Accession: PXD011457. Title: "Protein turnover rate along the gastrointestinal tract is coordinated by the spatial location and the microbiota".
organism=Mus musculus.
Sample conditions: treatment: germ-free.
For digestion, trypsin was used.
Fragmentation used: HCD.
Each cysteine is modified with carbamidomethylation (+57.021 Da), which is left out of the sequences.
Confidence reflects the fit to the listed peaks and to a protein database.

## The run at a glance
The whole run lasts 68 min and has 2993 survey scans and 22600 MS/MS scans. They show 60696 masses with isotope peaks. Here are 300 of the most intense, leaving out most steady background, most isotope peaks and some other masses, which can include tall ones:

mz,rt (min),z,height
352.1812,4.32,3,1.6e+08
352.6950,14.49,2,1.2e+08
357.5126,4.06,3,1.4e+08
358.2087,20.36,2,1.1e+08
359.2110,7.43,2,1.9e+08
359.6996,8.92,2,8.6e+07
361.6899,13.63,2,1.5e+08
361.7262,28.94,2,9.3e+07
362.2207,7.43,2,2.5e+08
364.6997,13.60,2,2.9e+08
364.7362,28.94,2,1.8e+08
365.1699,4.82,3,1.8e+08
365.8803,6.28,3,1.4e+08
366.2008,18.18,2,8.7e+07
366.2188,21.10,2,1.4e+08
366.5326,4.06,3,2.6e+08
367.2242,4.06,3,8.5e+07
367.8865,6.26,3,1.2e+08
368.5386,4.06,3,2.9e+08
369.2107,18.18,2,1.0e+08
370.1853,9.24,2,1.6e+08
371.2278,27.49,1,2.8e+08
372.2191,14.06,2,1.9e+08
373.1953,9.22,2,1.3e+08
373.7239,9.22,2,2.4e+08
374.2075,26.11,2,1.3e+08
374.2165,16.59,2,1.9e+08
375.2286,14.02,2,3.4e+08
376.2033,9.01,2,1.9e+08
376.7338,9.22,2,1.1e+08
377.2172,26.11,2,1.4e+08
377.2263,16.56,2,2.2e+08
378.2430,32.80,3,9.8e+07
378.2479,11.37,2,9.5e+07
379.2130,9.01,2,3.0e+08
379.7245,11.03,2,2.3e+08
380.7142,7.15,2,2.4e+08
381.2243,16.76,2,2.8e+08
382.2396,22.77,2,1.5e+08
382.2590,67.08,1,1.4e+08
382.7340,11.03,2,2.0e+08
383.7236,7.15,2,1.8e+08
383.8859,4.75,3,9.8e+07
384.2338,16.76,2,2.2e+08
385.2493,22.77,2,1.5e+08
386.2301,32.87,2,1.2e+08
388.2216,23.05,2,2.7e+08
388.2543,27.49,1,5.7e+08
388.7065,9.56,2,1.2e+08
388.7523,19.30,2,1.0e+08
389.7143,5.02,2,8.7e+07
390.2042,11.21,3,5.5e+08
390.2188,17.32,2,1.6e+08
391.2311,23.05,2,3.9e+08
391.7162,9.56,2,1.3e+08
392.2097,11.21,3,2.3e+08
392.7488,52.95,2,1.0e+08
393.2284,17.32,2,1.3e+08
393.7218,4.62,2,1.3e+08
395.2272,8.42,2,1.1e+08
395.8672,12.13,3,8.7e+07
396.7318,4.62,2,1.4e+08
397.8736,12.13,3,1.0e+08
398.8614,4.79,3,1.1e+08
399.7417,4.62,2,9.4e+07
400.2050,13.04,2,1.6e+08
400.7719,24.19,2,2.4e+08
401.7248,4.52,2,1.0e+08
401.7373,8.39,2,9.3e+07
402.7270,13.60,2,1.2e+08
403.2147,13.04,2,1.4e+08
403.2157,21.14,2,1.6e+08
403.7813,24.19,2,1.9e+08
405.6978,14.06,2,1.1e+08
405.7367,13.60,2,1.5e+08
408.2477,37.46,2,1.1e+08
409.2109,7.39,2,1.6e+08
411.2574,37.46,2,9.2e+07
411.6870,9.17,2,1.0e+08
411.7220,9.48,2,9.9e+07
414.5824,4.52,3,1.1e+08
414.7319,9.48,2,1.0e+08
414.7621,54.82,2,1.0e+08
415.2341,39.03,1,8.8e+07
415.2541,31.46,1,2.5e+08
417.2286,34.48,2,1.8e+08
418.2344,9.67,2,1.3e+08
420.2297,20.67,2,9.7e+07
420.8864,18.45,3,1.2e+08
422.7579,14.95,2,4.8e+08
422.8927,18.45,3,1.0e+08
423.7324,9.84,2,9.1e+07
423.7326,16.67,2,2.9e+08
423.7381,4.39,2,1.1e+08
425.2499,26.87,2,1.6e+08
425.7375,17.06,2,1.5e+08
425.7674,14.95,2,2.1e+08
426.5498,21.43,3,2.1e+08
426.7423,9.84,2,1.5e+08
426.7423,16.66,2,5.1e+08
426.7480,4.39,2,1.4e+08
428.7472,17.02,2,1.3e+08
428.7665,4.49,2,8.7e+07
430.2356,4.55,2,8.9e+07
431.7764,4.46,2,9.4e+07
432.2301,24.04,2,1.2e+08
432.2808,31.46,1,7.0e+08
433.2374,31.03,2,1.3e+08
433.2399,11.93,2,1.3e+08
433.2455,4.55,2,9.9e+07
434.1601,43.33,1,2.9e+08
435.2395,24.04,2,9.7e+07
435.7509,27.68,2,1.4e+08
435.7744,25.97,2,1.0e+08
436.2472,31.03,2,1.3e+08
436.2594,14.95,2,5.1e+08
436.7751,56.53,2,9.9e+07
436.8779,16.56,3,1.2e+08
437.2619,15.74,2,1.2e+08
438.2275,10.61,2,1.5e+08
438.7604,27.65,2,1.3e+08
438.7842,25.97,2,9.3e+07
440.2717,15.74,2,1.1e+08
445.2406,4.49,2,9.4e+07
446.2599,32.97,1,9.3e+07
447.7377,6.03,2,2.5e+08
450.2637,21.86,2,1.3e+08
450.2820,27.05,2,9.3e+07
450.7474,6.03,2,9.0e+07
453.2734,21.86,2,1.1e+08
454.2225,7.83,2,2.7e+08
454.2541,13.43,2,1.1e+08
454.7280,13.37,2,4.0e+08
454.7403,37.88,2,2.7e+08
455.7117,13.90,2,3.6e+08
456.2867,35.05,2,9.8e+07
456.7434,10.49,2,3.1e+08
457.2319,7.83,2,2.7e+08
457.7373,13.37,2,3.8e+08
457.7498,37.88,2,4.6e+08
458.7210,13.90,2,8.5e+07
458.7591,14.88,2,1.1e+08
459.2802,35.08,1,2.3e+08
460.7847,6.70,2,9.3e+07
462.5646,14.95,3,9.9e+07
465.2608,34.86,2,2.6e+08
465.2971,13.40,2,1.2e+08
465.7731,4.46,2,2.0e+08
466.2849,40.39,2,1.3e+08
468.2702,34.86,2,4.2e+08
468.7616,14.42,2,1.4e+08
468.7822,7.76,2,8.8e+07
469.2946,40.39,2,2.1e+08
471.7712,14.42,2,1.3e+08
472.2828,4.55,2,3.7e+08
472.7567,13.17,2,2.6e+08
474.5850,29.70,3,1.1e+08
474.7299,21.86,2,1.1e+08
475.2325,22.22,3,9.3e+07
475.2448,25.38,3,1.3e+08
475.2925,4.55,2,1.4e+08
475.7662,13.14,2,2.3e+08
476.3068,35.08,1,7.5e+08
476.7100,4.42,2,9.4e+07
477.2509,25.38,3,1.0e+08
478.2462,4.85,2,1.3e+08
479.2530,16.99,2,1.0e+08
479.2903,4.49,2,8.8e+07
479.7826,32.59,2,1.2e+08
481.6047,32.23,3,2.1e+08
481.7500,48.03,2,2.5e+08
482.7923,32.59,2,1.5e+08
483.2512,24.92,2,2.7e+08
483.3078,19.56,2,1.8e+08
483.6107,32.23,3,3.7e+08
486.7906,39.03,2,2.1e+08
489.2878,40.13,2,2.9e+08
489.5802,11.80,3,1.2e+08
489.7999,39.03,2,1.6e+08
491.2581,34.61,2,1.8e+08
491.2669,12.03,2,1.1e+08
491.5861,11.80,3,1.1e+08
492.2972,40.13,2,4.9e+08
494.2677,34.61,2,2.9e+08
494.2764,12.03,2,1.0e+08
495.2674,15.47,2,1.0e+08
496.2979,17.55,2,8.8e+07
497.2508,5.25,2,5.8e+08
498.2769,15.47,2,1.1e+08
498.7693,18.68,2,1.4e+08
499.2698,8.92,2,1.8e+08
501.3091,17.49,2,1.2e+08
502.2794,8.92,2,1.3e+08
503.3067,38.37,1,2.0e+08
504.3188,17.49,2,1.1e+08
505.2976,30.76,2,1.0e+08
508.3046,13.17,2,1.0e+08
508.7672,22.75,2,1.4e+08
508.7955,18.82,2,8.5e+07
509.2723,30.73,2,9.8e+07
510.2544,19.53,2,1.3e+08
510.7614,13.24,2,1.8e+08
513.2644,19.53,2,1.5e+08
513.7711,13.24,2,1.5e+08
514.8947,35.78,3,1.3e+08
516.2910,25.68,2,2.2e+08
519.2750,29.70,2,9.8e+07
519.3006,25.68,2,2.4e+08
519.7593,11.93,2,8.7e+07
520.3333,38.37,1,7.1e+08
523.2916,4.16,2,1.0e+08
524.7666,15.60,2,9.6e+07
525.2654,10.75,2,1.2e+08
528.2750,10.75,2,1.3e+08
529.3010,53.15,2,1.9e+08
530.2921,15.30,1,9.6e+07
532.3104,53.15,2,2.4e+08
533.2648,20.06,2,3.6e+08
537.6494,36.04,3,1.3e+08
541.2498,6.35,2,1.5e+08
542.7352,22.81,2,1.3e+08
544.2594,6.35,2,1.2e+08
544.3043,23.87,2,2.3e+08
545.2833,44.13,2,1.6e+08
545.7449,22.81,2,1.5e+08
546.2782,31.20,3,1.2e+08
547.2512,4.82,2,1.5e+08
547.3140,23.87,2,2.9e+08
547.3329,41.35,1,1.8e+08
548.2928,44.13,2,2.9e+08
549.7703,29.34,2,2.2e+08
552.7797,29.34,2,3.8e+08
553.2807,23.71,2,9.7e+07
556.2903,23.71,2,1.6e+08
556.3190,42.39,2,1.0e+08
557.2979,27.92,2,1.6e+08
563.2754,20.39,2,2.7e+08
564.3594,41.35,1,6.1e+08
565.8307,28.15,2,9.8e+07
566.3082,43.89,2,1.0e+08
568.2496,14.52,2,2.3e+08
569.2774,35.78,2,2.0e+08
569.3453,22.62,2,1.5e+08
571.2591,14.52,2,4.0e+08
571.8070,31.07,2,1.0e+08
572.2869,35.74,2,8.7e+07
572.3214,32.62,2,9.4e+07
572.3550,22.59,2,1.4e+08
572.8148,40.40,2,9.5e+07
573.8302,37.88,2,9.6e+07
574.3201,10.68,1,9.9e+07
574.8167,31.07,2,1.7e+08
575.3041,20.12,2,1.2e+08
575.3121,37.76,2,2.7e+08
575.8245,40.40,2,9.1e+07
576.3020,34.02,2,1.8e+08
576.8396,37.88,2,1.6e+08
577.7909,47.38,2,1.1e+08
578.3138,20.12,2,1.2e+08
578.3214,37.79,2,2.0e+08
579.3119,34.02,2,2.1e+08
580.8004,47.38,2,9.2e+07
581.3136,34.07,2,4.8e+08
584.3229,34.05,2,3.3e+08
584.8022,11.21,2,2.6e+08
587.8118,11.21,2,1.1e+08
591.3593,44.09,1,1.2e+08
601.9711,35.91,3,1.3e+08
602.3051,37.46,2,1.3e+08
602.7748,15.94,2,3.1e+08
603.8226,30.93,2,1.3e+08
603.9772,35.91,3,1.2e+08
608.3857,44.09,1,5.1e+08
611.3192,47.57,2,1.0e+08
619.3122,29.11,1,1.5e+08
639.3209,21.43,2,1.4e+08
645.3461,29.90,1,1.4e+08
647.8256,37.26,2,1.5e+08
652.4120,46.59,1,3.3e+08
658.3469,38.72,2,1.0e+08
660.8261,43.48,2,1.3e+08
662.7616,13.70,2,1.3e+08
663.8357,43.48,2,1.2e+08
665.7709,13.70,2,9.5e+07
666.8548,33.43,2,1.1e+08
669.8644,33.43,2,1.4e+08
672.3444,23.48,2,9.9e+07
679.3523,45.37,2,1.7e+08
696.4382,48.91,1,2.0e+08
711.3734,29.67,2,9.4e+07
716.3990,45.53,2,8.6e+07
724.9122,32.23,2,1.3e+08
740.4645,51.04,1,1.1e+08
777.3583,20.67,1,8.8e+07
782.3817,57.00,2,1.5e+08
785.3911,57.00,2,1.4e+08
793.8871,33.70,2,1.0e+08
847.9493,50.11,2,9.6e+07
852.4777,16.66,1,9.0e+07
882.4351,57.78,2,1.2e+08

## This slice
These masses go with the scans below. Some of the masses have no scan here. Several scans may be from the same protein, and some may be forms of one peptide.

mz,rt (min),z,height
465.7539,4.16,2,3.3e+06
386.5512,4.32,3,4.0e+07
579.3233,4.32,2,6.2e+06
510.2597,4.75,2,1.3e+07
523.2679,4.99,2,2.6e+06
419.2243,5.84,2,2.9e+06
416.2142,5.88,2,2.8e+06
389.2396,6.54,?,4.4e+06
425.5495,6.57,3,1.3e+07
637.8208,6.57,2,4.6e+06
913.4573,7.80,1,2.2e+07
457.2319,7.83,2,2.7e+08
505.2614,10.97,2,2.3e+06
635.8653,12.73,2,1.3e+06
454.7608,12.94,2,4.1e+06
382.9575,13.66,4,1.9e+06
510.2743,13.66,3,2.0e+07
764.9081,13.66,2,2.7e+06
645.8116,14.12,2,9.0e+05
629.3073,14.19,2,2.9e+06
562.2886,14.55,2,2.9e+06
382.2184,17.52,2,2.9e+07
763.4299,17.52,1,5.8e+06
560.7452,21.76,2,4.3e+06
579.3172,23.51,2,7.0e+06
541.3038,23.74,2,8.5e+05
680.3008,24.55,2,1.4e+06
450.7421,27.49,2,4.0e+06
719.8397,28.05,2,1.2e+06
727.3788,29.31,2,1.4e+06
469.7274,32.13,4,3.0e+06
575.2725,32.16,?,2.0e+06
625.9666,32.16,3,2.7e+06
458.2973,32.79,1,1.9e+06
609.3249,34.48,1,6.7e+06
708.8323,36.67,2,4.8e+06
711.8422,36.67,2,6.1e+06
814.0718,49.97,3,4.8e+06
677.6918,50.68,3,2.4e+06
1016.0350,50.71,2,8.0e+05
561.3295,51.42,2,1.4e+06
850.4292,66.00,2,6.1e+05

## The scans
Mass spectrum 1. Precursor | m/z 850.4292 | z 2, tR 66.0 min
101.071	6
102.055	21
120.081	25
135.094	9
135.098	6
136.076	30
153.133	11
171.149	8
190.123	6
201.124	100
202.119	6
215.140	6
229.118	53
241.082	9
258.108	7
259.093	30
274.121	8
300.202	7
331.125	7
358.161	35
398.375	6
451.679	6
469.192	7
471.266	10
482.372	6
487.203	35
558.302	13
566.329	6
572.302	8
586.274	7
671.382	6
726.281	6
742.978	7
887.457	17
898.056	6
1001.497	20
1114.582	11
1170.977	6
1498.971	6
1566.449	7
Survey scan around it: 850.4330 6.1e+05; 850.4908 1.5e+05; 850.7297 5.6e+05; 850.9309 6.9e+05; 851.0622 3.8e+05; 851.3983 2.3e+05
Rank 1: DLEEVLNSELSGNFK(+6)
Estimated confidence: firm, 99%
Fragment assignments:
153.133,y1 +K(+6)
300.202,y2 +F
471.266,y4 +GN
558.302,y5 +S
671.382,y6 +L
887.457,y8 +SE
1001.497,y9 +N
1114.582,y10 +L
229.118,b2 +DL
358.161,b3 +E
487.203,b4 +E
586.274,b5 +V
469.192,b4-H2O
201.124,a2
241.082,int(EE-H2O)
259.093,int(EE)
331.125,int(NSE)
102.055,Imm-E
120.081,Imm-F

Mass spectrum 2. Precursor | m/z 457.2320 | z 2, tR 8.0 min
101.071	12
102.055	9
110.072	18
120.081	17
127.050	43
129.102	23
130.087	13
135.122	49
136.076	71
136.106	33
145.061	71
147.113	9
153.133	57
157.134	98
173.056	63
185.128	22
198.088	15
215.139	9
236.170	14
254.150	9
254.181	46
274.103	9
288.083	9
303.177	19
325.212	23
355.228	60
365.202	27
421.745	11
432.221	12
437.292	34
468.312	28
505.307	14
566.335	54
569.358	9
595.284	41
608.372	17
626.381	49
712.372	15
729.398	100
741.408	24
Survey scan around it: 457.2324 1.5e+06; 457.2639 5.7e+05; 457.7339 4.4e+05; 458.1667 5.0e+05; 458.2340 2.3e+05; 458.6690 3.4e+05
Rank 1: DGDGTITTK(+6)
Estimated confidence: firm, 99%
Fragment assignments:
153.133,y1 +K(+6)
254.181,y2 +T
355.228,y3 +T
468.312,y4 +I
569.358,y5 +T
626.381,y6 +G
741.408,y7 +D
173.056,b2 +DG
288.083,b3 +D
135.122,y1-H2O
136.106,y1-NH3
236.170,y2-H2O
608.372,y6-H2O
145.061,a2
274.103,int(DGT)

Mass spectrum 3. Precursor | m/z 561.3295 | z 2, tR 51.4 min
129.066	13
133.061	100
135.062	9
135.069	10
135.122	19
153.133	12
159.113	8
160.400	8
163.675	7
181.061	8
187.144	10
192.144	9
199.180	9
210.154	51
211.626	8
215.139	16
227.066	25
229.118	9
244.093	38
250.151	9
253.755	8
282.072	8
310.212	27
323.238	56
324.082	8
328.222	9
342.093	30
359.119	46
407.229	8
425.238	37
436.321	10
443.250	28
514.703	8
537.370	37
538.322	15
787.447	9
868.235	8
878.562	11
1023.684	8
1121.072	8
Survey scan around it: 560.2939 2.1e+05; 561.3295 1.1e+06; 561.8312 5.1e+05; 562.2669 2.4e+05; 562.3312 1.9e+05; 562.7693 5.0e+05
Rank 1: DQDLITIIGK(+6)
Estimated confidence: firm, 99%
Fragment assignments:
153.133,y1 +K(+6)
210.154,y2 +G
323.238,y3 +I
436.321,y4 +I
537.370,y5 +T
878.562,y8 +DLI
244.093,b2 +DQ
359.119,b3 +D
135.122,y1-H2O
192.144,y2-H2O
227.066,b2-NH3
342.093,b3-NH3
187.144,int(IT-CO)
215.139,int(IT)
229.118,int(DL)
310.212,int(LIT-H2O)
328.222,int(LIT)
443.250,int(DLIT)

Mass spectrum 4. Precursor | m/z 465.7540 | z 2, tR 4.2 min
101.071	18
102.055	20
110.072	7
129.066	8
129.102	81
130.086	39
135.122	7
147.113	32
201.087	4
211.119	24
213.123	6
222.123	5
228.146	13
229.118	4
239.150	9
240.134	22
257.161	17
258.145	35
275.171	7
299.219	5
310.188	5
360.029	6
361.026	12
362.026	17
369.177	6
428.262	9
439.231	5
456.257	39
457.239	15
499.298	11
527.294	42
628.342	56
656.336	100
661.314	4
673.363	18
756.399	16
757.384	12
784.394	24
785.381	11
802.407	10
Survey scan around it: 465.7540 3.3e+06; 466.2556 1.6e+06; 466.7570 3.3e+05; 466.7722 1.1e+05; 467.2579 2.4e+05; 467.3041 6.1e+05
Rank 1: ARVEAEQK
Estimated confidence: firm, 99%
Fragment assignments:
147.113,y1 +K
275.171,y2 +Q
228.146,b2 +AR
456.257,b4 +VE
527.294,b5 +A
656.336,b6 +E
784.394,b7 +Q
129.102,y1-H2O
130.086,y1-NH3
257.161,y2-H2O
258.145,y2-NH3
211.119,b2-NH3
310.188,b3-NH3
439.231,b4-NH3
299.219,a3
428.262,a4
499.298,a5
628.342,a6
756.399,a7
457.239,prec-NH3++
201.087,int(EA)
229.118,int(VE)
101.071,Imm-Q
102.055,Imm-E

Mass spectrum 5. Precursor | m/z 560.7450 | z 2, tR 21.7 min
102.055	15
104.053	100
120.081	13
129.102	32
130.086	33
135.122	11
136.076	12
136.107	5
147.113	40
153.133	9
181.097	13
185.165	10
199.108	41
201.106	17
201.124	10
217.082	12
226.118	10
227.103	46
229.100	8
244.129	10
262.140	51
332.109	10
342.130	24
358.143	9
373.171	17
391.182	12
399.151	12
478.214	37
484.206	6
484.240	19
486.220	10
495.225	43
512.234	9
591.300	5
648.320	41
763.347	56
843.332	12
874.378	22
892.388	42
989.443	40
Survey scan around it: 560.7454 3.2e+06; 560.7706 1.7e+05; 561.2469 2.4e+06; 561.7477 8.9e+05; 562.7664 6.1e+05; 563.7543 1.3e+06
Rank 1: MPEDGLSEDK
Estimated confidence: firm, 99%
Fragment assignments:
147.113,y1 +K
262.140,y2 +D
391.182,y3 +E
478.214,y4 +S
591.300,y5 +L
648.320,y6 +G
763.347,y7 +D
892.388,y8 +E
989.443,y9 +P
495.225,y9++
229.100,b2 +MP
358.143,b3 +E
129.102,y1-H2O
130.086,y1-NH3
244.129,y2-H2O
373.171,y3-H2O
874.378,y8-H2O
486.220,y9-H2O++
201.106,a2
199.108,int(PE-CO)
201.124,int(LS)
217.082,int(SE)
227.103,int(PE)
332.109,int(SED)
342.130,int(PED)
399.151,int(PEDG)
512.234,int(PEDGL)
102.055,Imm-E
104.053,Imm-M

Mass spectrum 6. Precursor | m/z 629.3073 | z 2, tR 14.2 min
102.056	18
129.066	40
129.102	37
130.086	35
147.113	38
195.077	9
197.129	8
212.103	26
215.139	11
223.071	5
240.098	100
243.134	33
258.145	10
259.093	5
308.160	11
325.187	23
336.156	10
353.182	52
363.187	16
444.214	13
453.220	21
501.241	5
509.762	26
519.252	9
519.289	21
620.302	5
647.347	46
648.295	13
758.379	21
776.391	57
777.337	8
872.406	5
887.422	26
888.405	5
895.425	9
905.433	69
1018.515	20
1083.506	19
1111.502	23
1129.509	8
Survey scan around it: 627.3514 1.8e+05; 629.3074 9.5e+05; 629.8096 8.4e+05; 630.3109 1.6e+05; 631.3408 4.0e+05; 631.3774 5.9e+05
Rank 1: (pyro)-QQLEEQRSEK
Estimated confidence: firm, 99%
Fragment assignments:
147.113,y1 +K
363.187,y3 +SE
519.289,y4 +R
647.347,y5 +Q
776.391,y6 +E
905.433,y7 +E
453.220,y7++
1018.515,y8 +L
509.762,y8++
240.098,b2 +(pyro)-QQ
353.182,b3 +L
895.425,b7
1111.502,b9 +SE
129.102,y1-H2O
130.086,y1-NH3
258.145,y2-H2O
758.379,y6-H2O
887.422,y7-H2O
888.405,y7-NH3
444.214,y7-H2O++
223.071,b2-NH3
336.156,b3-NH3
212.103,a2
325.187,a3
1083.506,a9
620.302,prec-H2O++
215.139,int(LE-CO)
243.134,int(LE)
259.093,int(EE)
501.241,int(EQRS)
102.056,Imm-E

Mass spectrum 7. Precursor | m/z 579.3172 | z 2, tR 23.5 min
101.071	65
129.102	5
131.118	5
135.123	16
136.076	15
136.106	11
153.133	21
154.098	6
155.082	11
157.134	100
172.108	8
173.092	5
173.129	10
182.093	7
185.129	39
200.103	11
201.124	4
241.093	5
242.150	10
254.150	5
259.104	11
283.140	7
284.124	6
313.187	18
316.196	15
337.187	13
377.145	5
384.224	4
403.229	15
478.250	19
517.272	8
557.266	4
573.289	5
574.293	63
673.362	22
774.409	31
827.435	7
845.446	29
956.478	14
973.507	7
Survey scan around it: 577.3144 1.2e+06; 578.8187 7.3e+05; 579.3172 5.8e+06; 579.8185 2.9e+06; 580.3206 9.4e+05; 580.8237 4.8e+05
Rank 1: ALQATVGNSYK(+6)
Estimated confidence: firm, 99%
Fragment assignments:
153.133,y1 +K(+6)
316.196,y2 +Y
403.229,y3 +S
517.272,y4 +N
574.293,y5 +G
673.362,y6 +V
337.187,y6++
774.409,y7 +T
845.446,y8 +A
973.507,y9 +Q
185.129,b2 +AL
313.187,b3 +Q
384.224,b4 +A
135.123,y1-H2O
136.106,y1-NH3
557.266,y5-NH3
827.435,y8-H2O
956.478,y9-NH3
478.250,y9-H2O++
157.134,a2
155.082,int(AT-H2O)
172.108,int(QA-CO)
173.092,int(AT)
173.129,int(TV-CO)
200.103,int(QA)
201.124,int(TV)
241.093,int(GNS-H2O)
242.150,int(LQ)
259.104,int(GNS)
101.071,Imm-Q
136.076,Imm-Y

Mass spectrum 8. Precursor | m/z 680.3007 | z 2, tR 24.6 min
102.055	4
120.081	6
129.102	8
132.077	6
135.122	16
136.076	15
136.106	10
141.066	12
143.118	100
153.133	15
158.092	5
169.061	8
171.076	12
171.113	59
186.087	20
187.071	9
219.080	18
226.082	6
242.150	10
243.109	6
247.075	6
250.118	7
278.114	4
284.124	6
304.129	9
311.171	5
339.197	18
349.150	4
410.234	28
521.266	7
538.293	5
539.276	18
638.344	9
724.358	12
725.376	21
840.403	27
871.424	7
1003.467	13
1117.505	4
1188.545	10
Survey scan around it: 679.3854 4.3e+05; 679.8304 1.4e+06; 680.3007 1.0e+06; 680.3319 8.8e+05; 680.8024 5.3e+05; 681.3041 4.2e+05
Rank 1: DMNQFGEGEQAK(+6)
Estimated confidence: good, 90%
Fragment assignments:
153.133,y1 +K(+6)
538.293,y5
724.358,y7 +GE
871.424,y8 +F
247.075,b2 +DM
135.122,y1-H2O
136.106,y1-NH3
521.266,y5-NH3
219.080,a2
102.055,Imm-E
120.081,Imm-F

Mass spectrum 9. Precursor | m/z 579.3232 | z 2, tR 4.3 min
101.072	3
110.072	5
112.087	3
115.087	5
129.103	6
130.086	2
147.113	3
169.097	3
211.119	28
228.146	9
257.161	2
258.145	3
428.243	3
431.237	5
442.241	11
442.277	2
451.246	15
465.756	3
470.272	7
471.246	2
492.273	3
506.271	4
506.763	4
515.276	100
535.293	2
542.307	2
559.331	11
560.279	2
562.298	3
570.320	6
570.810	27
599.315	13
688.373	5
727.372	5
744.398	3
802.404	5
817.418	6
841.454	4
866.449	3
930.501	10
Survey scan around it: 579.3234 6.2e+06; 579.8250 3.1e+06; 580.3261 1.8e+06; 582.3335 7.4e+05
Rank 1: ARIEEQRQK
Estimated confidence: firm, 99%
Fragment assignments:
147.113,y1 +K
559.331,y4 +QRQ
688.373,y5 +E
817.418,y6 +E
930.501,y7 +I
465.756,y7++
228.146,b2 +AR
470.272,b4 +IE
599.315,b5 +E
727.372,b6 +Q
442.241,b7++ +R
506.271,b8++ +Q
129.103,y1-H2O
130.086,y1-NH3
257.161,y2-H2O
258.145,y2-NH3
542.307,y4-NH3
535.293,y8-NH3++
211.119,b2-NH3
866.449,b7-NH3
442.277,a4
570.320,prec-H2O++
570.810,prec-NH3++
101.072,Imm-Q
112.087,Imm-R-NH3

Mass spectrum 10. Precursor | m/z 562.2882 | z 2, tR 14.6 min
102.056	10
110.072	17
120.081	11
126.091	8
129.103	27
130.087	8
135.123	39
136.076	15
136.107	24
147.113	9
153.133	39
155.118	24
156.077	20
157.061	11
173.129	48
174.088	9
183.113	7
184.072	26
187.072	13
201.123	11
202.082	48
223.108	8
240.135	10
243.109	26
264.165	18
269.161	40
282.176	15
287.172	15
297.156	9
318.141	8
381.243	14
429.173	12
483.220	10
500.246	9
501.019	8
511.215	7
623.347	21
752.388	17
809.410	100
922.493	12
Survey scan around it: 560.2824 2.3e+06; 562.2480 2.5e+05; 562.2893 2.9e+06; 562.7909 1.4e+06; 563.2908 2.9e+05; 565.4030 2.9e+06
Rank 1: GGSLGENQVEK(+6)
Estimated confidence: firm, 99%
Fragment assignments:
153.133,y1 +K(+6)
282.176,y2 +E
381.243,y3 +V
623.347,y5 +NQ
752.388,y6 +E
809.410,y7 +G
922.493,y8 +L
202.082,b3 +GGS
135.123,y1-H2O
136.107,y1-NH3
264.165,y2-H2O
184.072,b3-H2O
297.156,b4-H2O
483.220,b6-H2O
174.088,a3
173.129,int(SL-CO)
183.113,int(SL-H2O)
187.072,int(GE)
201.123,int(SL)
243.109,int(NQ)
429.173,int(GENQ)
102.056,Imm-E

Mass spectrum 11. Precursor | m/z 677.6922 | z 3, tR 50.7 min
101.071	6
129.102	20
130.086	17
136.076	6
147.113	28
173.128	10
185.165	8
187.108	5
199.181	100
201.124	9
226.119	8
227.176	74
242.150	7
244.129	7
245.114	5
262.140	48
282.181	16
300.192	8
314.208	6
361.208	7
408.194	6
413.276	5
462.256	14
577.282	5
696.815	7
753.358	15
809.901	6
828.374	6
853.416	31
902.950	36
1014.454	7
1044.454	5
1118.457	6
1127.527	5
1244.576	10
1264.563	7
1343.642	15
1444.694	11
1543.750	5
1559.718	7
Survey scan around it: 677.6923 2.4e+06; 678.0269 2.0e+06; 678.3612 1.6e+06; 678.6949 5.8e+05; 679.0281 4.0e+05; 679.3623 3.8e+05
Rank 1: ILVSLLQASRDEEDTVDK
Estimated confidence: firm, 99%
Fragment assignments:
147.113,y1 +K
262.140,y2 +D
361.208,y3 +V
462.256,y4 +T
577.282,y5 +D
1264.563,y11
696.815,y12++ +Q
753.358,y13++ +L
809.901,y14++ +L
853.416,y15++ +S
902.950,y16++ +V
227.176,b2 +IL
413.276,b4 +VS
129.102,y1-H2O
130.086,y1-NH3
244.129,y2-H2O
245.114,y2-NH3
199.181,a2
173.128,int(SL-CO)
187.108,int(VS)
201.124,int(SL)
242.150,int(LQ)
282.181,int(LVS-H2O)
300.192,int(LVS)
314.208,int(SLL)
101.071,Imm-Q

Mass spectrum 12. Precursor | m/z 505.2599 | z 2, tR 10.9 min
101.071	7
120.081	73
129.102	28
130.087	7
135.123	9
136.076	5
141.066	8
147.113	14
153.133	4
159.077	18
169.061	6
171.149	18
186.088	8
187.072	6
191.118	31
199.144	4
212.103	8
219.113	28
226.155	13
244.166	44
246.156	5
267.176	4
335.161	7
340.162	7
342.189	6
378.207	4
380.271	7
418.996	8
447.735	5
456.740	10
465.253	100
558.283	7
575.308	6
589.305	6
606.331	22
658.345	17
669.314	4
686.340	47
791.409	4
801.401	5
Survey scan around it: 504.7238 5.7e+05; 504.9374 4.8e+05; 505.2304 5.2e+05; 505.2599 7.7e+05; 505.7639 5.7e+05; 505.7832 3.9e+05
Rank 1: FAANPNQNK(+6)
Estimated confidence: tentative, 55%
Fragment assignments:
153.133,y1 +K(+6)
267.176,y2 +N
606.331,y5 +PNQ
791.409,y7 +AN
219.113,b2 +FA
135.123,y1-H2O
378.207,y3-NH3
589.305,y5-NH3
191.118,a2
340.162,int(PNQ)
101.071,Imm-Q
120.081,Imm-F

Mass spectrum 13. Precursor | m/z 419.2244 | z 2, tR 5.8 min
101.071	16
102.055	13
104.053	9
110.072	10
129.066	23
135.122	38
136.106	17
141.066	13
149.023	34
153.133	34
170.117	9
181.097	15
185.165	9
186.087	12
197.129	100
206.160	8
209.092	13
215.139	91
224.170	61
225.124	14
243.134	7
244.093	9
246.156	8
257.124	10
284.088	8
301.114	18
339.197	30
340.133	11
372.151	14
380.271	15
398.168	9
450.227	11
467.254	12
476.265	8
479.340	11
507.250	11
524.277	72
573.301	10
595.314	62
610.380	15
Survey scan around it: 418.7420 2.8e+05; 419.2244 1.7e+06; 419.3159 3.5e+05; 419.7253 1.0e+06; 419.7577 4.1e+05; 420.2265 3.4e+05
Rank 1: ELAGQDAK(+6)
Estimated confidence: firm, 99%
Fragment assignments:
153.133,y1 +K(+6)
224.170,y2 +A
339.197,y3 +D
467.254,y4 +Q
524.277,y5 +G
595.314,y6 +A
243.134,b2 +EL
135.122,y1-H2O
136.106,y1-NH3
206.160,y2-H2O
450.227,y4-NH3
507.250,y5-NH3
225.124,b2-H2O
102.055,a1
215.139,a2
129.066,int(AG)
186.087,int(GQ)
244.093,int(QD)
257.124,int(AGQ)
301.114,int(GQD)
372.151,int(AGQD)
101.071,Imm-Q

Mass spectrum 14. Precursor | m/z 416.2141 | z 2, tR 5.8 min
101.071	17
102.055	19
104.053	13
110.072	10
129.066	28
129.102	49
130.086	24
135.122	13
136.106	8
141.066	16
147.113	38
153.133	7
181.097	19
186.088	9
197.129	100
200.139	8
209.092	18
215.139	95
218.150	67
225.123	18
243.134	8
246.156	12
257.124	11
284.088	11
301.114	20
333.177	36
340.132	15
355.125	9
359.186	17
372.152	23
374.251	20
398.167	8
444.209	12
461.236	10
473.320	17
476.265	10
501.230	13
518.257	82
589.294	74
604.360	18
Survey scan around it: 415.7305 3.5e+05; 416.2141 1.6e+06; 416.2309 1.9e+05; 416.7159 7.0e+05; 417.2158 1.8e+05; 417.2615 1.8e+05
Relative to scan 13, this peptide measures about 6.02 Da lighter. Shared peaks include scan 13's b2. Moved by the same mass: scan 13's y1 to 147.113, y2 to 218.150, y3 to 333.177, y4 to 461.236, y5 to 518.257.
Rank 1: ELAGQDAK
Estimated confidence: firm, 99%
Fragment assignments:
147.113,y1 +K
218.150,y2 +A
333.177,y3 +D
461.236,y4 +Q
518.257,y5 +G
589.294,y6 +A
243.134,b2 +EL
129.102,y1-H2O
130.086,y1-NH3
200.139,y2-H2O
444.209,y4-NH3
501.230,y5-NH3
225.123,b2-H2O
102.055,a1
215.139,a2
129.066,int(AG)
186.088,int(GQ)
257.124,int(AGQ)
301.114,int(GQD)
372.152,int(AGQD)
101.071,Imm-Q

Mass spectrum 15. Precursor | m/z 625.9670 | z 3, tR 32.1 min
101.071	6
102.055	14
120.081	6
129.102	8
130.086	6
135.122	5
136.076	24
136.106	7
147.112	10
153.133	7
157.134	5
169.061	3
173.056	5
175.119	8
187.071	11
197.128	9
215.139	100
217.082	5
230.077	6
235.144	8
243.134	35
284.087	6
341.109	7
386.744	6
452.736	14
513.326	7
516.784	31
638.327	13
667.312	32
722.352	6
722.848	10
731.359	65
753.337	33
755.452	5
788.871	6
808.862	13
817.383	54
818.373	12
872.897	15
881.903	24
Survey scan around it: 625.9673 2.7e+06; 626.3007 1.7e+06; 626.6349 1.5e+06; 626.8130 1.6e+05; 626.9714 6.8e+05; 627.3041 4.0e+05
Rank 1: IEGDGEQDMEEIARRK
Estimated confidence: firm, 99%
Fragment assignments:
147.112,y1 +K
386.744,y6++
516.784,y8++ +ME
638.327,y10++ +QD
731.359,y12++ +GE
788.871,y13++ +D
817.383,y14++ +G
881.903,y15++ +E
243.134,b2 +IE
129.102,y1-H2O
130.086,y1-NH3
513.326,y4-NH3
755.452,y6-NH3
722.352,y12-H2O++
722.848,y12-NH3++
808.862,y14-NH3++
872.897,y15-H2O++
215.139,a2
169.061,int(EG-H2O)
173.056,int(GD)
187.071,int(EG)
230.077,int(GDG)
101.071,Imm-Q
102.055,Imm-E

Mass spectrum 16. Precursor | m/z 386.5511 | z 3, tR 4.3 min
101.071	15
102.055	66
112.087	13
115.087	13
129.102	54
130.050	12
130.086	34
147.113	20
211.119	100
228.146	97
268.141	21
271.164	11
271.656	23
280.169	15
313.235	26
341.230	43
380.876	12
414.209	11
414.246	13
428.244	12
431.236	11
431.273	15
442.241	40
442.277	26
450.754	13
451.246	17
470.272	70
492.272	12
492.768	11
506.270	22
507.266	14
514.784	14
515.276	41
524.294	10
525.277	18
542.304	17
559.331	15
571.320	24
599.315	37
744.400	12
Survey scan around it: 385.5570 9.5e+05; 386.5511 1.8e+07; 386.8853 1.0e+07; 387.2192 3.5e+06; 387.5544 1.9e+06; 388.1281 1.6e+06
Same neutral mass as scan 9, in a different charge state and at about the same time. The peaks in common include that scan's b2, b4, b5, b7++, b8++, y1 and y4.
Rank 1: ARIEEQRQK
Estimated confidence: firm, 99%
Fragment assignments:
147.113,y1 +K
431.273,y3 +RQ
559.331,y4 +Q
280.169,y4++
228.146,b2 +AR
341.230,b3 +I
470.272,b4 +E
599.315,b5 +E
442.241,b7++ +QR
506.270,b8++ +Q
129.102,y1-H2O
130.086,y1-NH3
414.246,y3-NH3
542.304,y4-NH3
271.656,y4-NH3++
211.119,b2-NH3
313.235,a3
442.277,a4
571.320,a5
380.876,prec-NH3+++
414.209,int(EQR)
101.071,Imm-Q
102.055,Imm-E
112.087,Imm-R-NH3

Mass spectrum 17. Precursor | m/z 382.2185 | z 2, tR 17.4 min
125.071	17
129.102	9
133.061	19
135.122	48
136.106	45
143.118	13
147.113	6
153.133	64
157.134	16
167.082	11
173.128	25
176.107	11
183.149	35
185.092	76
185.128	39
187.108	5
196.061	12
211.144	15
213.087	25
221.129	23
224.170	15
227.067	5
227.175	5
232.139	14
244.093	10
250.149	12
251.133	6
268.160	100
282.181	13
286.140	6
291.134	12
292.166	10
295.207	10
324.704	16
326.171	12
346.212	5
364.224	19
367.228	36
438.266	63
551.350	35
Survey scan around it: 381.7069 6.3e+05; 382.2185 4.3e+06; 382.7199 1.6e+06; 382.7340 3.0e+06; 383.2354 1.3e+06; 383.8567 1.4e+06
Rank 1: DPLAVDK(+6)
Estimated confidence: firm, 99%
Fragment assignments:
153.133,y1 +K(+6)
268.160,y2 +D
367.228,y3 +V
438.266,y4 +A
551.350,y5 +L
324.704,y6++ +P
213.087,b2 +DP
326.171,b3 +L
135.122,y1-H2O
136.106,y1-NH3
250.149,y2-H2O
251.133,y2-NH3
185.092,a2
157.134,int(LA-CO)
183.149,int(PL-CO)
185.128,int(LA)
211.144,int(PL)
282.181,int(PLA)
286.140,int(AVD)

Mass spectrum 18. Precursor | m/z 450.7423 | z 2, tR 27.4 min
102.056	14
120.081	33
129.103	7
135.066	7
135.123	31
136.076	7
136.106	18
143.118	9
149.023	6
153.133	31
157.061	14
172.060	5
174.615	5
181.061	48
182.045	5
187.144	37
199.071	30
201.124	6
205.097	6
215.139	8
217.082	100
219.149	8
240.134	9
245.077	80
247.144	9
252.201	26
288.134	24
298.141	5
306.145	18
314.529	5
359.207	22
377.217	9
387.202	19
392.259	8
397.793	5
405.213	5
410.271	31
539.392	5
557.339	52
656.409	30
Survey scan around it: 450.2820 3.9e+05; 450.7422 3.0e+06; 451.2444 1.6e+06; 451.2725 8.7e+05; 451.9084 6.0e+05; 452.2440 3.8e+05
Rank 1: DEVFGTVK(+6)
Estimated confidence: firm, 99%
Fragment assignments:
153.133,y1 +K(+6)
252.201,y2 +V
410.271,y4 +GT
557.339,y5 +F
656.409,y6 +V
245.077,b2 +DE
135.123,y1-H2O
136.106,y1-NH3
392.259,y4-H2O
217.082,a2
201.124,int(TV)
205.097,int(FG)
219.149,int(VF-CO)
247.144,int(VF)
288.134,int(FGT-H2O)
306.145,int(FGT)
405.213,int(VFGT)
102.056,Imm-E
120.081,Imm-F

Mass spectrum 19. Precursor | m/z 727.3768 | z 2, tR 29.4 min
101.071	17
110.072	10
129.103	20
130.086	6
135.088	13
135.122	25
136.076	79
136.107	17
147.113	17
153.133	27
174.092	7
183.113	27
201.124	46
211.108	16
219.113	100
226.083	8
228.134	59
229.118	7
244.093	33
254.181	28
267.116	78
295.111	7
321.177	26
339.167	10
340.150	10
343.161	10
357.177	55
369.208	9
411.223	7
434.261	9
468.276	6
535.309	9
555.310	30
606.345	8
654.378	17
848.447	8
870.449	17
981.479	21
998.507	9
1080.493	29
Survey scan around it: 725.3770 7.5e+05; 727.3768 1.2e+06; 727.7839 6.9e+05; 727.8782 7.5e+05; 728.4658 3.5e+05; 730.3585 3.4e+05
Rank 1: INEVQTDVSVDTK(+6)
Estimated confidence: firm, 99%
Fragment assignments:
153.133,y1 +K(+6)
254.181,y2 +T
369.208,y3 +D
468.276,y4 +V
555.310,y5 +S
654.378,y6 +V
870.449,y8 +TD
998.507,y9 +Q
228.134,b2 +IN
357.177,b3 +E
135.122,y1-H2O
136.107,y1-NH3
981.479,y9-NH3
211.108,b2-NH3
339.167,b3-H2O
340.150,b3-NH3
343.161,int(NEV)
101.071,Imm-Q

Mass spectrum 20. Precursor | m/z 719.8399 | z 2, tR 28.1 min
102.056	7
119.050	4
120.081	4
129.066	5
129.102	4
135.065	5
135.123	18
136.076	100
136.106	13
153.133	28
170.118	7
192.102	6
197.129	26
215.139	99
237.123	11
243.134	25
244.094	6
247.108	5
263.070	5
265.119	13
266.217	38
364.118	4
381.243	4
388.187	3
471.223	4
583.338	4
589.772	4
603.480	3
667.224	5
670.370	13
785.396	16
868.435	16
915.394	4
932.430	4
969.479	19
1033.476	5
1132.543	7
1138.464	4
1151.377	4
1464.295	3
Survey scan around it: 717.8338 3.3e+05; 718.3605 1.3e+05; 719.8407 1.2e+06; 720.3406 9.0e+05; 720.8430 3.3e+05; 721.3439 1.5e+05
Rank 1: EIYTM(ox)DSTTDIK(+6)
Estimated confidence: firm, 99%
Fragment assignments:
153.133,y1 +K(+6)
266.217,y2 +I
381.243,y3 +D
583.338,y5 +TT
670.370,y6 +S
785.396,y7 +D
932.430,y8 +M(ox)
1033.476,y9 +T
243.134,b2 +EI
135.123,y1-H2O
136.106,y1-NH3
868.435,y8-CH4SO
969.479,y9-CH4SO
1132.543,y10-CH4SO
589.772,y10-H2O++
388.187,b3-H2O
102.056,a1
215.139,a2
237.123,int(YT-CO)
247.108,int(YT-H2O)
263.070,int(M(ox)D)
265.119,int(YT)
364.118,int(TM(ox)D)
136.076,Imm-Y

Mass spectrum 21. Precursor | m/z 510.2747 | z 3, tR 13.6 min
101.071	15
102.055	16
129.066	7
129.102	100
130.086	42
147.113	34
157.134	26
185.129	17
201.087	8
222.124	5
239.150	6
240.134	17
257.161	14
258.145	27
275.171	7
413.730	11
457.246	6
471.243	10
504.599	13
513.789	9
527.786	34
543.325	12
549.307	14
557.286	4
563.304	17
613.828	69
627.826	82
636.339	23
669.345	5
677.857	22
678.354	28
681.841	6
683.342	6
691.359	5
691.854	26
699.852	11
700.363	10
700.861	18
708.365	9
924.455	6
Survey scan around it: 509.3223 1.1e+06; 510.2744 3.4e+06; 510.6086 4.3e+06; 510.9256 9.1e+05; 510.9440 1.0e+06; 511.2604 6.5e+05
Rank 1: LAEERARVEAEQK
Estimated confidence: firm, 99%
Fragment assignments:
147.113,y1 +K
275.171,y2 +Q
708.365,y12++
185.129,b2 +LA
413.730,b7++
527.786,b9++ +VE
563.304,b10++ +A
627.826,b11++ +E
691.854,b12++ +Q
129.102,y1-H2O
130.086,y1-NH3
257.161,y2-H2O
258.145,y2-NH3
699.852,y12-NH3++
683.342,b12-NH3++
157.134,a2
504.599,prec-NH3+++
201.087,int(AE)
101.071,Imm-Q
102.055,Imm-E

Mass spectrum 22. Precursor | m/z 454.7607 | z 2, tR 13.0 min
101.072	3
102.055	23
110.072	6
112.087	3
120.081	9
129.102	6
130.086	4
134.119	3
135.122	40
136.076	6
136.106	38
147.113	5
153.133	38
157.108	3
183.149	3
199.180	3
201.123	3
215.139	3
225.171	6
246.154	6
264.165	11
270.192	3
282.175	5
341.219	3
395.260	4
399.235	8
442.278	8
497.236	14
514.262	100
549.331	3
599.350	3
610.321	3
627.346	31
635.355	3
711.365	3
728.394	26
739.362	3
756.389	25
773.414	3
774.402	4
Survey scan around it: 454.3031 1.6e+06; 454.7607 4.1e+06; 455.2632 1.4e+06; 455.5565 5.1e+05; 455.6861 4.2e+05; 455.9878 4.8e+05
Rank 1: K(+6)YSELEK(+6)
Estimated confidence: fair, 75%
Fragment assignments:
153.133,y1 +K(+6)
282.175,y2 +E
395.260,y3 +L
774.402,y6 +YSE
514.262,b4
627.346,b5 +L
756.389,b6 +E
135.122,y1-H2O
136.106,y1-NH3
264.165,y2-H2O
497.236,b4-NH3
610.321,b5-NH3
739.362,b6-NH3
270.192,a2
599.350,a5
728.394,a6
102.055,Imm-E
136.076,Imm-Y

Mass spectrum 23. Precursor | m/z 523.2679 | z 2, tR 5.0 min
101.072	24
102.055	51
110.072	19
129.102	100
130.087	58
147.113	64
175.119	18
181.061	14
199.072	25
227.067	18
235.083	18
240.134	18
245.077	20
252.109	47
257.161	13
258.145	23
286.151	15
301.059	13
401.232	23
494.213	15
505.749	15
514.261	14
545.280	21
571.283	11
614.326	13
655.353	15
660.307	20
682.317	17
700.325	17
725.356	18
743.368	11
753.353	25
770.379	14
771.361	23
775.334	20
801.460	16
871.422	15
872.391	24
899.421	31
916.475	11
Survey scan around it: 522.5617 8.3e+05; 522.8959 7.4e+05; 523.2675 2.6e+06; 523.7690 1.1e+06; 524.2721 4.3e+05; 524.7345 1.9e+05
Rank 1: EDAVREAQK
Estimated confidence: firm, 99%
Fragment assignments:
147.113,y1 +K
801.460,y7
401.232,y7++
245.077,b2 +ED
571.283,b5 +AVR
700.325,b6 +E
771.361,b7 +A
899.421,b8 +Q
129.102,y1-H2O
130.087,y1-NH3
257.161,y2-H2O
258.145,y2-NH3
614.326,y5-NH3
227.067,b2-H2O
682.317,b6-H2O
753.353,b7-H2O
102.055,a1
743.368,a7
871.422,a8
514.261,prec-H2O++
286.151,int(RE)
101.072,Imm-Q

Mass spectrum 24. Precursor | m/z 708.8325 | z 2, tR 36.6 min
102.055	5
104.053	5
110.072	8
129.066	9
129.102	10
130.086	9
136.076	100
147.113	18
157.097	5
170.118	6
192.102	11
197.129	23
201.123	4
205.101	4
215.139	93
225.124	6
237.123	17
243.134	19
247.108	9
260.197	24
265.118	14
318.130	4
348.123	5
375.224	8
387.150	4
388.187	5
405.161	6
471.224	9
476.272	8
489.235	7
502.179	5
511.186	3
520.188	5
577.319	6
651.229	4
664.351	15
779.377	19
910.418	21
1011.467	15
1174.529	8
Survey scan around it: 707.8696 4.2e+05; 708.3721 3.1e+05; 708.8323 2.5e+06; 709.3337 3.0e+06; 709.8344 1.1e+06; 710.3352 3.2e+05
Against scan 20, the neutral mass is about 22.01 Da lighter. The peaks in common include that scan's b2. Shifted by that mass: that scan's y8 to 910.418, y9 to 1011.467.
Rank 1: EIYTMDSTTDIK
Estimated confidence: firm, 99%
Fragment assignments:
147.113,y1 +K
260.197,y2 +I
375.224,y3 +D
476.272,y4 +T
577.319,y5 +T
664.351,y6 +S
779.377,y7 +D
910.418,y8 +M
1011.467,y9 +T
1174.529,y10 +Y
243.134,b2 +EI
129.102,y1-H2O
130.086,y1-NH3
225.124,b2-H2O
388.187,b3-H2O
489.235,b4-H2O
102.055,a1
215.139,a2
237.123,int(YT-CO)
247.108,int(YT-H2O)
265.118,int(YT)
318.130,int(TTD)
348.123,int(TMD)
405.161,int(DSTT)
511.186,int(YTMD)
104.053,Imm-M
136.076,Imm-Y

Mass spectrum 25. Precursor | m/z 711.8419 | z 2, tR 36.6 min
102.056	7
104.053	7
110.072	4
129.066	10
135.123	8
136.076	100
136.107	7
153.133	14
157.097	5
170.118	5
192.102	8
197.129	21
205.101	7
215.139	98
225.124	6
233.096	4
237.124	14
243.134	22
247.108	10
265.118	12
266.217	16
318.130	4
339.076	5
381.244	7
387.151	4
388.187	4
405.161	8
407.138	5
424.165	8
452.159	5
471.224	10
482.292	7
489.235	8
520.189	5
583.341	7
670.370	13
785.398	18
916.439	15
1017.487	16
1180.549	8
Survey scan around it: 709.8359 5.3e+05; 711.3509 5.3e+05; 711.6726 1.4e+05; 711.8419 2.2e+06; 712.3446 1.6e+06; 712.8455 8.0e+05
Relative to scan 24, this peptide measures about 6.02 Da heavier. The peaks in common include scan 24's b2. Shifted by that mass: that scan's y1 to 153.133, y2 to 266.217, y3 to 381.244, y4 to 482.292, y5 to 583.341.
Rank 1: EIYTMDSTTDIK(+6)
Estimated confidence: firm, 99%
Fragment assignments:
153.133,y1 +K(+6)
266.217,y2 +I
381.244,y3 +D
482.292,y4 +T
583.341,y5 +T
670.370,y6 +S
785.398,y7 +D
916.439,y8 +M
1017.487,y9 +T
1180.549,y10 +Y
243.134,b2 +EI
135.123,y1-H2O
136.107,y1-NH3
225.124,b2-H2O
388.187,b3-H2O
489.235,b4-H2O
102.056,a1
215.139,a2
205.101,int(TM-CO)
233.096,int(TM)
237.124,int(YT-CO)
247.108,int(YT-H2O)
265.118,int(YT)
318.130,int(TTD)
405.161,int(DSTT)
104.053,Imm-M
136.076,Imm-Y

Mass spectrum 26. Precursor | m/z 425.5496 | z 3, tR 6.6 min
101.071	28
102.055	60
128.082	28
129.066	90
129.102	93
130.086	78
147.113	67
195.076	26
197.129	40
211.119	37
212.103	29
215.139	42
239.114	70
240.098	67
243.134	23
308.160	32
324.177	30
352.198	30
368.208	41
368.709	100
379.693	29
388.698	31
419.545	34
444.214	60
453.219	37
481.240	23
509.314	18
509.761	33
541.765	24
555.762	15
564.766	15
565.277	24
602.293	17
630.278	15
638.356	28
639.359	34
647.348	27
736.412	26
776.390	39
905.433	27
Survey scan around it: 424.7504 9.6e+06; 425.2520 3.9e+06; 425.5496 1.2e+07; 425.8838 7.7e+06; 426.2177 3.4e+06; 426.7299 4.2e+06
Compared with scan 6, the neutral mass is about 17.03 Da heavier. Shared peaks include that scan's y1, y5, y6, y7, y7++ and y8++.
Rank 1: QQLEEQRSEK
Estimated confidence: firm, 99%
Fragment assignments:
147.113,y1 +K
647.348,y5
324.177,y5++
776.390,y6 +E
388.698,y6++
905.433,y7 +E
453.219,y7++
509.761,y8++ +L
564.766,b9++
129.102,y1-H2O
130.086,y1-NH3
379.693,y6-H2O++
444.214,y7-H2O++
565.277,y9-NH3++
239.114,b2-H2O
240.098,b2-NH3
352.198,b3-H2O
481.240,b4-H2O
555.762,b9-H2O++
101.071,a1
419.545,prec-H2O+++
215.139,int(LE-CO)
243.134,int(LE)
102.055,Imm-E

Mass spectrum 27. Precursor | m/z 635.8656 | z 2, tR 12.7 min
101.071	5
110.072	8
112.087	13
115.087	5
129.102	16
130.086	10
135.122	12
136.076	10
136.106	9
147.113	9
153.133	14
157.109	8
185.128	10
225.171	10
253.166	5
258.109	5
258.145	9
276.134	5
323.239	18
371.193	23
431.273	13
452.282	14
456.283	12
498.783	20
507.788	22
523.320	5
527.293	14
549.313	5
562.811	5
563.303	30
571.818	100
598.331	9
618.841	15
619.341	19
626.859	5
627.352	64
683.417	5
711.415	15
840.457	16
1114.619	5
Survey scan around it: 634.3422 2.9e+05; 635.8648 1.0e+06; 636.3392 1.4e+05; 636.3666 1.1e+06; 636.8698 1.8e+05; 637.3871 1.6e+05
Rank 1: RLQEALERQK
Estimated confidence: firm, 99%
Fragment assignments:
147.113,y1 +K
431.273,y3 +RQ
1114.619,y9
527.293,b4
598.331,b5 +A
711.415,b6 +L
840.457,b7 +E
498.783,b8++ +R
562.811,b9++ +Q
129.102,y1-H2O
130.086,y1-NH3
258.145,y2-NH3
253.166,b2-NH3
683.417,a6
626.859,prec-H2O++
627.352,prec-NH3++
371.193,int(LQE)
101.071,Imm-Q
112.087,Imm-R-NH3

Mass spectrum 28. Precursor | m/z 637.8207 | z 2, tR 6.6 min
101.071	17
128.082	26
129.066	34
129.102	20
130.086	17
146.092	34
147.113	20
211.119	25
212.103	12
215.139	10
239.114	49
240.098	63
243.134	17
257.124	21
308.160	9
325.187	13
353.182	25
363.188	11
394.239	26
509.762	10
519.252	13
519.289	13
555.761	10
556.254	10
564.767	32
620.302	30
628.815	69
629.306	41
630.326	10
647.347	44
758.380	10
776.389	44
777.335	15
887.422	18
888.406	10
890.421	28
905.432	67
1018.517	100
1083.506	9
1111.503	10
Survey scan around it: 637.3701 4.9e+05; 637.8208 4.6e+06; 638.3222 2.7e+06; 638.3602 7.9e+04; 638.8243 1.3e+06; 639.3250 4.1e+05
Same neutral mass as scan 26, in a different charge state and at about the same time. The peaks in common include that scan's b9++, y1, y5, y6, y7 and y8++.
Rank 1: QQLEEQRSEK
Estimated confidence: firm, 99%
Fragment assignments:
147.113,y1 +K
363.188,y3 +SE
519.289,y4 +R
647.347,y5 +Q
776.389,y6 +E
905.432,y7 +E
1018.517,y8 +L
509.762,y8++
257.124,b2 +QQ
564.767,b9++
129.102,y1-H2O
130.086,y1-NH3
630.326,y5-NH3
758.380,y6-H2O
887.422,y7-H2O
888.406,y7-NH3
239.114,b2-H2O
240.098,b2-NH3
353.182,b3-NH3
1111.503,b9-NH3
555.761,b9-H2O++
556.254,b9-NH3++
101.071,a1
628.815,prec-H2O++
629.306,prec-NH3++
215.139,int(LE-CO)
243.134,int(LE)

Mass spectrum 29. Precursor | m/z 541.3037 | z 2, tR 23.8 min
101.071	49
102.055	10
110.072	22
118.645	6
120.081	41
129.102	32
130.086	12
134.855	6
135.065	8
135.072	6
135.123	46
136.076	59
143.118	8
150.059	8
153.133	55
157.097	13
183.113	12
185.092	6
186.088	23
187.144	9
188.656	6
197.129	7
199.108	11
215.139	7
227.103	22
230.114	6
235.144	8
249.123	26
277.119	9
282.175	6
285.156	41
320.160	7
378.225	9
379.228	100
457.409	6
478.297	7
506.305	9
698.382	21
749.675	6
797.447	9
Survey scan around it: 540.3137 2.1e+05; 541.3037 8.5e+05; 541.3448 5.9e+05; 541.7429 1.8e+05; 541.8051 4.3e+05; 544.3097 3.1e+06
Rank 1: VGQVGYVPEK(+6)
Estimated confidence: firm, 99%
Fragment assignments:
153.133,y1 +K(+6)
282.175,y2 +E
379.228,y3 +P
478.297,y4 +V
698.382,y6 +GY
797.447,y7 +V
157.097,b2 +VG
285.156,b3 +Q
135.123,y1-H2O
129.102,a2
186.088,int(GQ)
197.129,int(VP)
199.108,int(PE-CO)
227.103,int(PE)
320.160,int(VGY)
101.071,Imm-Q
102.055,Imm-E
136.076,Imm-Y

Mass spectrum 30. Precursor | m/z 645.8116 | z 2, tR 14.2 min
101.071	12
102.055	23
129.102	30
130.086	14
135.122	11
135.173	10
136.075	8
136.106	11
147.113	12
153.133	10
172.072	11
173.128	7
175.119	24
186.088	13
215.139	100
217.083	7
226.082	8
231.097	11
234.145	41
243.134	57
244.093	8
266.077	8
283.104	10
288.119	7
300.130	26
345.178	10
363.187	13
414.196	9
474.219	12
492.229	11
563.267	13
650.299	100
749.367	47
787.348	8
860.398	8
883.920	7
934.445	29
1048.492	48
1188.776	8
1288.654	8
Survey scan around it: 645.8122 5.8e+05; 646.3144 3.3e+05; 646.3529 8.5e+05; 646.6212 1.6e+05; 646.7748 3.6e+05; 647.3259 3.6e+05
Rank 1: LENGQVSAEESK
Estimated confidence: firm, 99%
Fragment assignments:
147.113,y1 +K
234.145,y2 +S
363.187,y3 +E
492.229,y4 +E
563.267,y5 +A
650.299,y6 +S
749.367,y7 +V
934.445,y9 +GQ
1048.492,y10 +N
243.134,b2 +LE
414.196,b4 +NG
129.102,y1-H2O
130.086,y1-NH3
345.178,y3-H2O
474.219,y4-H2O
860.398,y8-NH3
215.139,a2
172.072,int(NG)
186.088,int(GQ)
217.083,int(ES)
226.082,int(EN-H2O)
244.093,int(EN)
288.119,int(SAE)
300.130,int(NGQ)
101.071,Imm-Q
102.055,Imm-E

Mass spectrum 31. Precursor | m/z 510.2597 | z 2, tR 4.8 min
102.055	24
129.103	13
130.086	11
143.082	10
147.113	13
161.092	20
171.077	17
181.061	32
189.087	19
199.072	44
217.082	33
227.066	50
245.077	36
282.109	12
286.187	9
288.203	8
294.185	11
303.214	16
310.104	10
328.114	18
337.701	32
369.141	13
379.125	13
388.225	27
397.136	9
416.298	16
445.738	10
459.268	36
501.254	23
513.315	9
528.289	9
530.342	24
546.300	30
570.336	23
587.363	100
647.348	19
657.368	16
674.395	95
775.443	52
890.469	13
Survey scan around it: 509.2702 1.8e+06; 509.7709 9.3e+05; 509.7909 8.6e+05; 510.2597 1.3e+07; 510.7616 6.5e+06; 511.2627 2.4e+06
Rank 1: EDTSGNLRK
Estimated confidence: firm, 99%
Fragment assignments:
147.113,y1 +K
303.214,y2 +R
416.298,y3 +L
530.342,y4 +N
587.363,y5 +G
294.185,y5++
674.395,y6 +S
337.701,y6++
775.443,y7 +T
388.225,y7++
890.469,y8 +D
445.738,y8++
245.077,b2 +ED
129.103,y1-H2O
130.086,y1-NH3
286.187,y2-NH3
513.315,y4-NH3
570.336,y5-NH3
657.368,y6-NH3
227.066,b2-H2O
328.114,b3-H2O
102.055,a1
217.082,a2
501.254,prec-H2O++
161.092,int(TS-CO)
171.077,int(TS-H2O)
189.087,int(TS)

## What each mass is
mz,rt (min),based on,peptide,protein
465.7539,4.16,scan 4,ARVEAEQK,Cald1
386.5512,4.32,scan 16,ARIEEQRQK,Cald1
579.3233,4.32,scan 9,ARIEEQRQK,Cald1
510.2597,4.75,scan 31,EDTSGNLRK,Anxa13
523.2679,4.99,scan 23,EDAVREAQK,Hdlbp
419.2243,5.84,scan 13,ELAGQDAK(+6),Anxa13
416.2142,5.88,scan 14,ELAGQDAK,Anxa13
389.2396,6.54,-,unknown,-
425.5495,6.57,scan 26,QQLEEQRSEK,Cald1
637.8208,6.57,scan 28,QQLEEQRSEK,Cald1
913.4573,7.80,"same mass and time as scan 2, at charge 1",DGDGTITTK(+6),Calm1
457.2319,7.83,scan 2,DGDGTITTK(+6),Calm1
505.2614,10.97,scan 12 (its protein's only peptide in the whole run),FAANPNQNK(+6) (uncertain),"Elavl1, if the peptide is right (rests on one peptide)"
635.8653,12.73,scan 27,RLQEALERQK,Cald1
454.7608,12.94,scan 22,K(+6)YSELEK(+6) (uncertain),-
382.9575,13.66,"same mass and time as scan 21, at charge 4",LAEERARVEAEQK,Cald1
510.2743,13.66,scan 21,LAEERARVEAEQK,Cald1
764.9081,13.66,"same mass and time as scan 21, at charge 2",LAEERARVEAEQK,Cald1
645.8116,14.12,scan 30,LENGQVSAEESK,Cald1
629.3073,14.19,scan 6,(pyro)-QQLEEQRSEK,Cald1
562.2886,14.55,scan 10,GGSLGENQVEK(+6),Cald1
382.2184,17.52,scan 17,DPLAVDK(+6),S100a10
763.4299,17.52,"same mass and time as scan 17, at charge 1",DPLAVDK(+6),S100a10
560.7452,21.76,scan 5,MPEDGLSEDK,Cald1
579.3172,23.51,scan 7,ALQATVGNSYK(+6),Lamp1
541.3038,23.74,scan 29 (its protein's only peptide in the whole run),VGQVGYVPEK(+6),Fchsd2 (rests on one peptide)
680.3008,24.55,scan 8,DMNQFGEGEQAK(+6),Hdlbp
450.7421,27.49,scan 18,DEVFGTVK(+6),Twf1
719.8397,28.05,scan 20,EIYTM(ox)DSTTDIK(+6),Lamp1
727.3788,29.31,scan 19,INEVQTDVSVDTK(+6),Twf1
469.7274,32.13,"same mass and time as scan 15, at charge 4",IEGDGEQDMEEIARRK,Cald1
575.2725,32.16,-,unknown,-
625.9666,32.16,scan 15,IEGDGEQDMEEIARRK,Cald1
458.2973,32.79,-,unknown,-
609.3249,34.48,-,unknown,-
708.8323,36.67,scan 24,EIYTMDSTTDIK,Lamp1
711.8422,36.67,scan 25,EIYTMDSTTDIK(+6),Lamp1
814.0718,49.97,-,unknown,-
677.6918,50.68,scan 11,ILVSLLQASRDEEDTVDK,Anxa13
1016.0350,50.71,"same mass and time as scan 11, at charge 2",ILVSLLQASRDEEDTVDK,Anxa13
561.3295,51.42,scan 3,DQDLITIIGK(+6),Hdlbp
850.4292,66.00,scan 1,DLEEVLNSELSGNFK(+6),Anxa13

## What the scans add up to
- Scans 1, 11, 13, 14 and 31: 4 peptides of Annexin A13 (Anxa13, Q99JG3). These scans cover residues 64-78 and 143-177 of its 317 residues.
- Scans 3, 8 and 23: 3 peptides of Vigilin (Hdlbp, Q8VDJ3). These scans cover residues 91-102 and 770-788 of its 1268 residues.
- Scans 4, 5, 6, 9, 10, 15, 16, 21, 26, 27, 28 and 30: 9 peptides of Caldesmon 1 (Cald1, E9QA15). These scans cover residues 110-119, 198-208, 226-253, 288-300, 358-376 and 598-607 of its 768 residues.
- Scans 7, 20, 24 and 25: 2 peptides of Lysosome-associated membrane glycoprotein 1 (Lamp1, P11438). These scans cover residues 129-140 and 316-326 of its 406 residues.
- Scans 18 and 19: 2 peptides of Twinfilin-1 (Twf1, Q91YR1). These scans cover residues 119-126 and 159-171 of its 350 residues.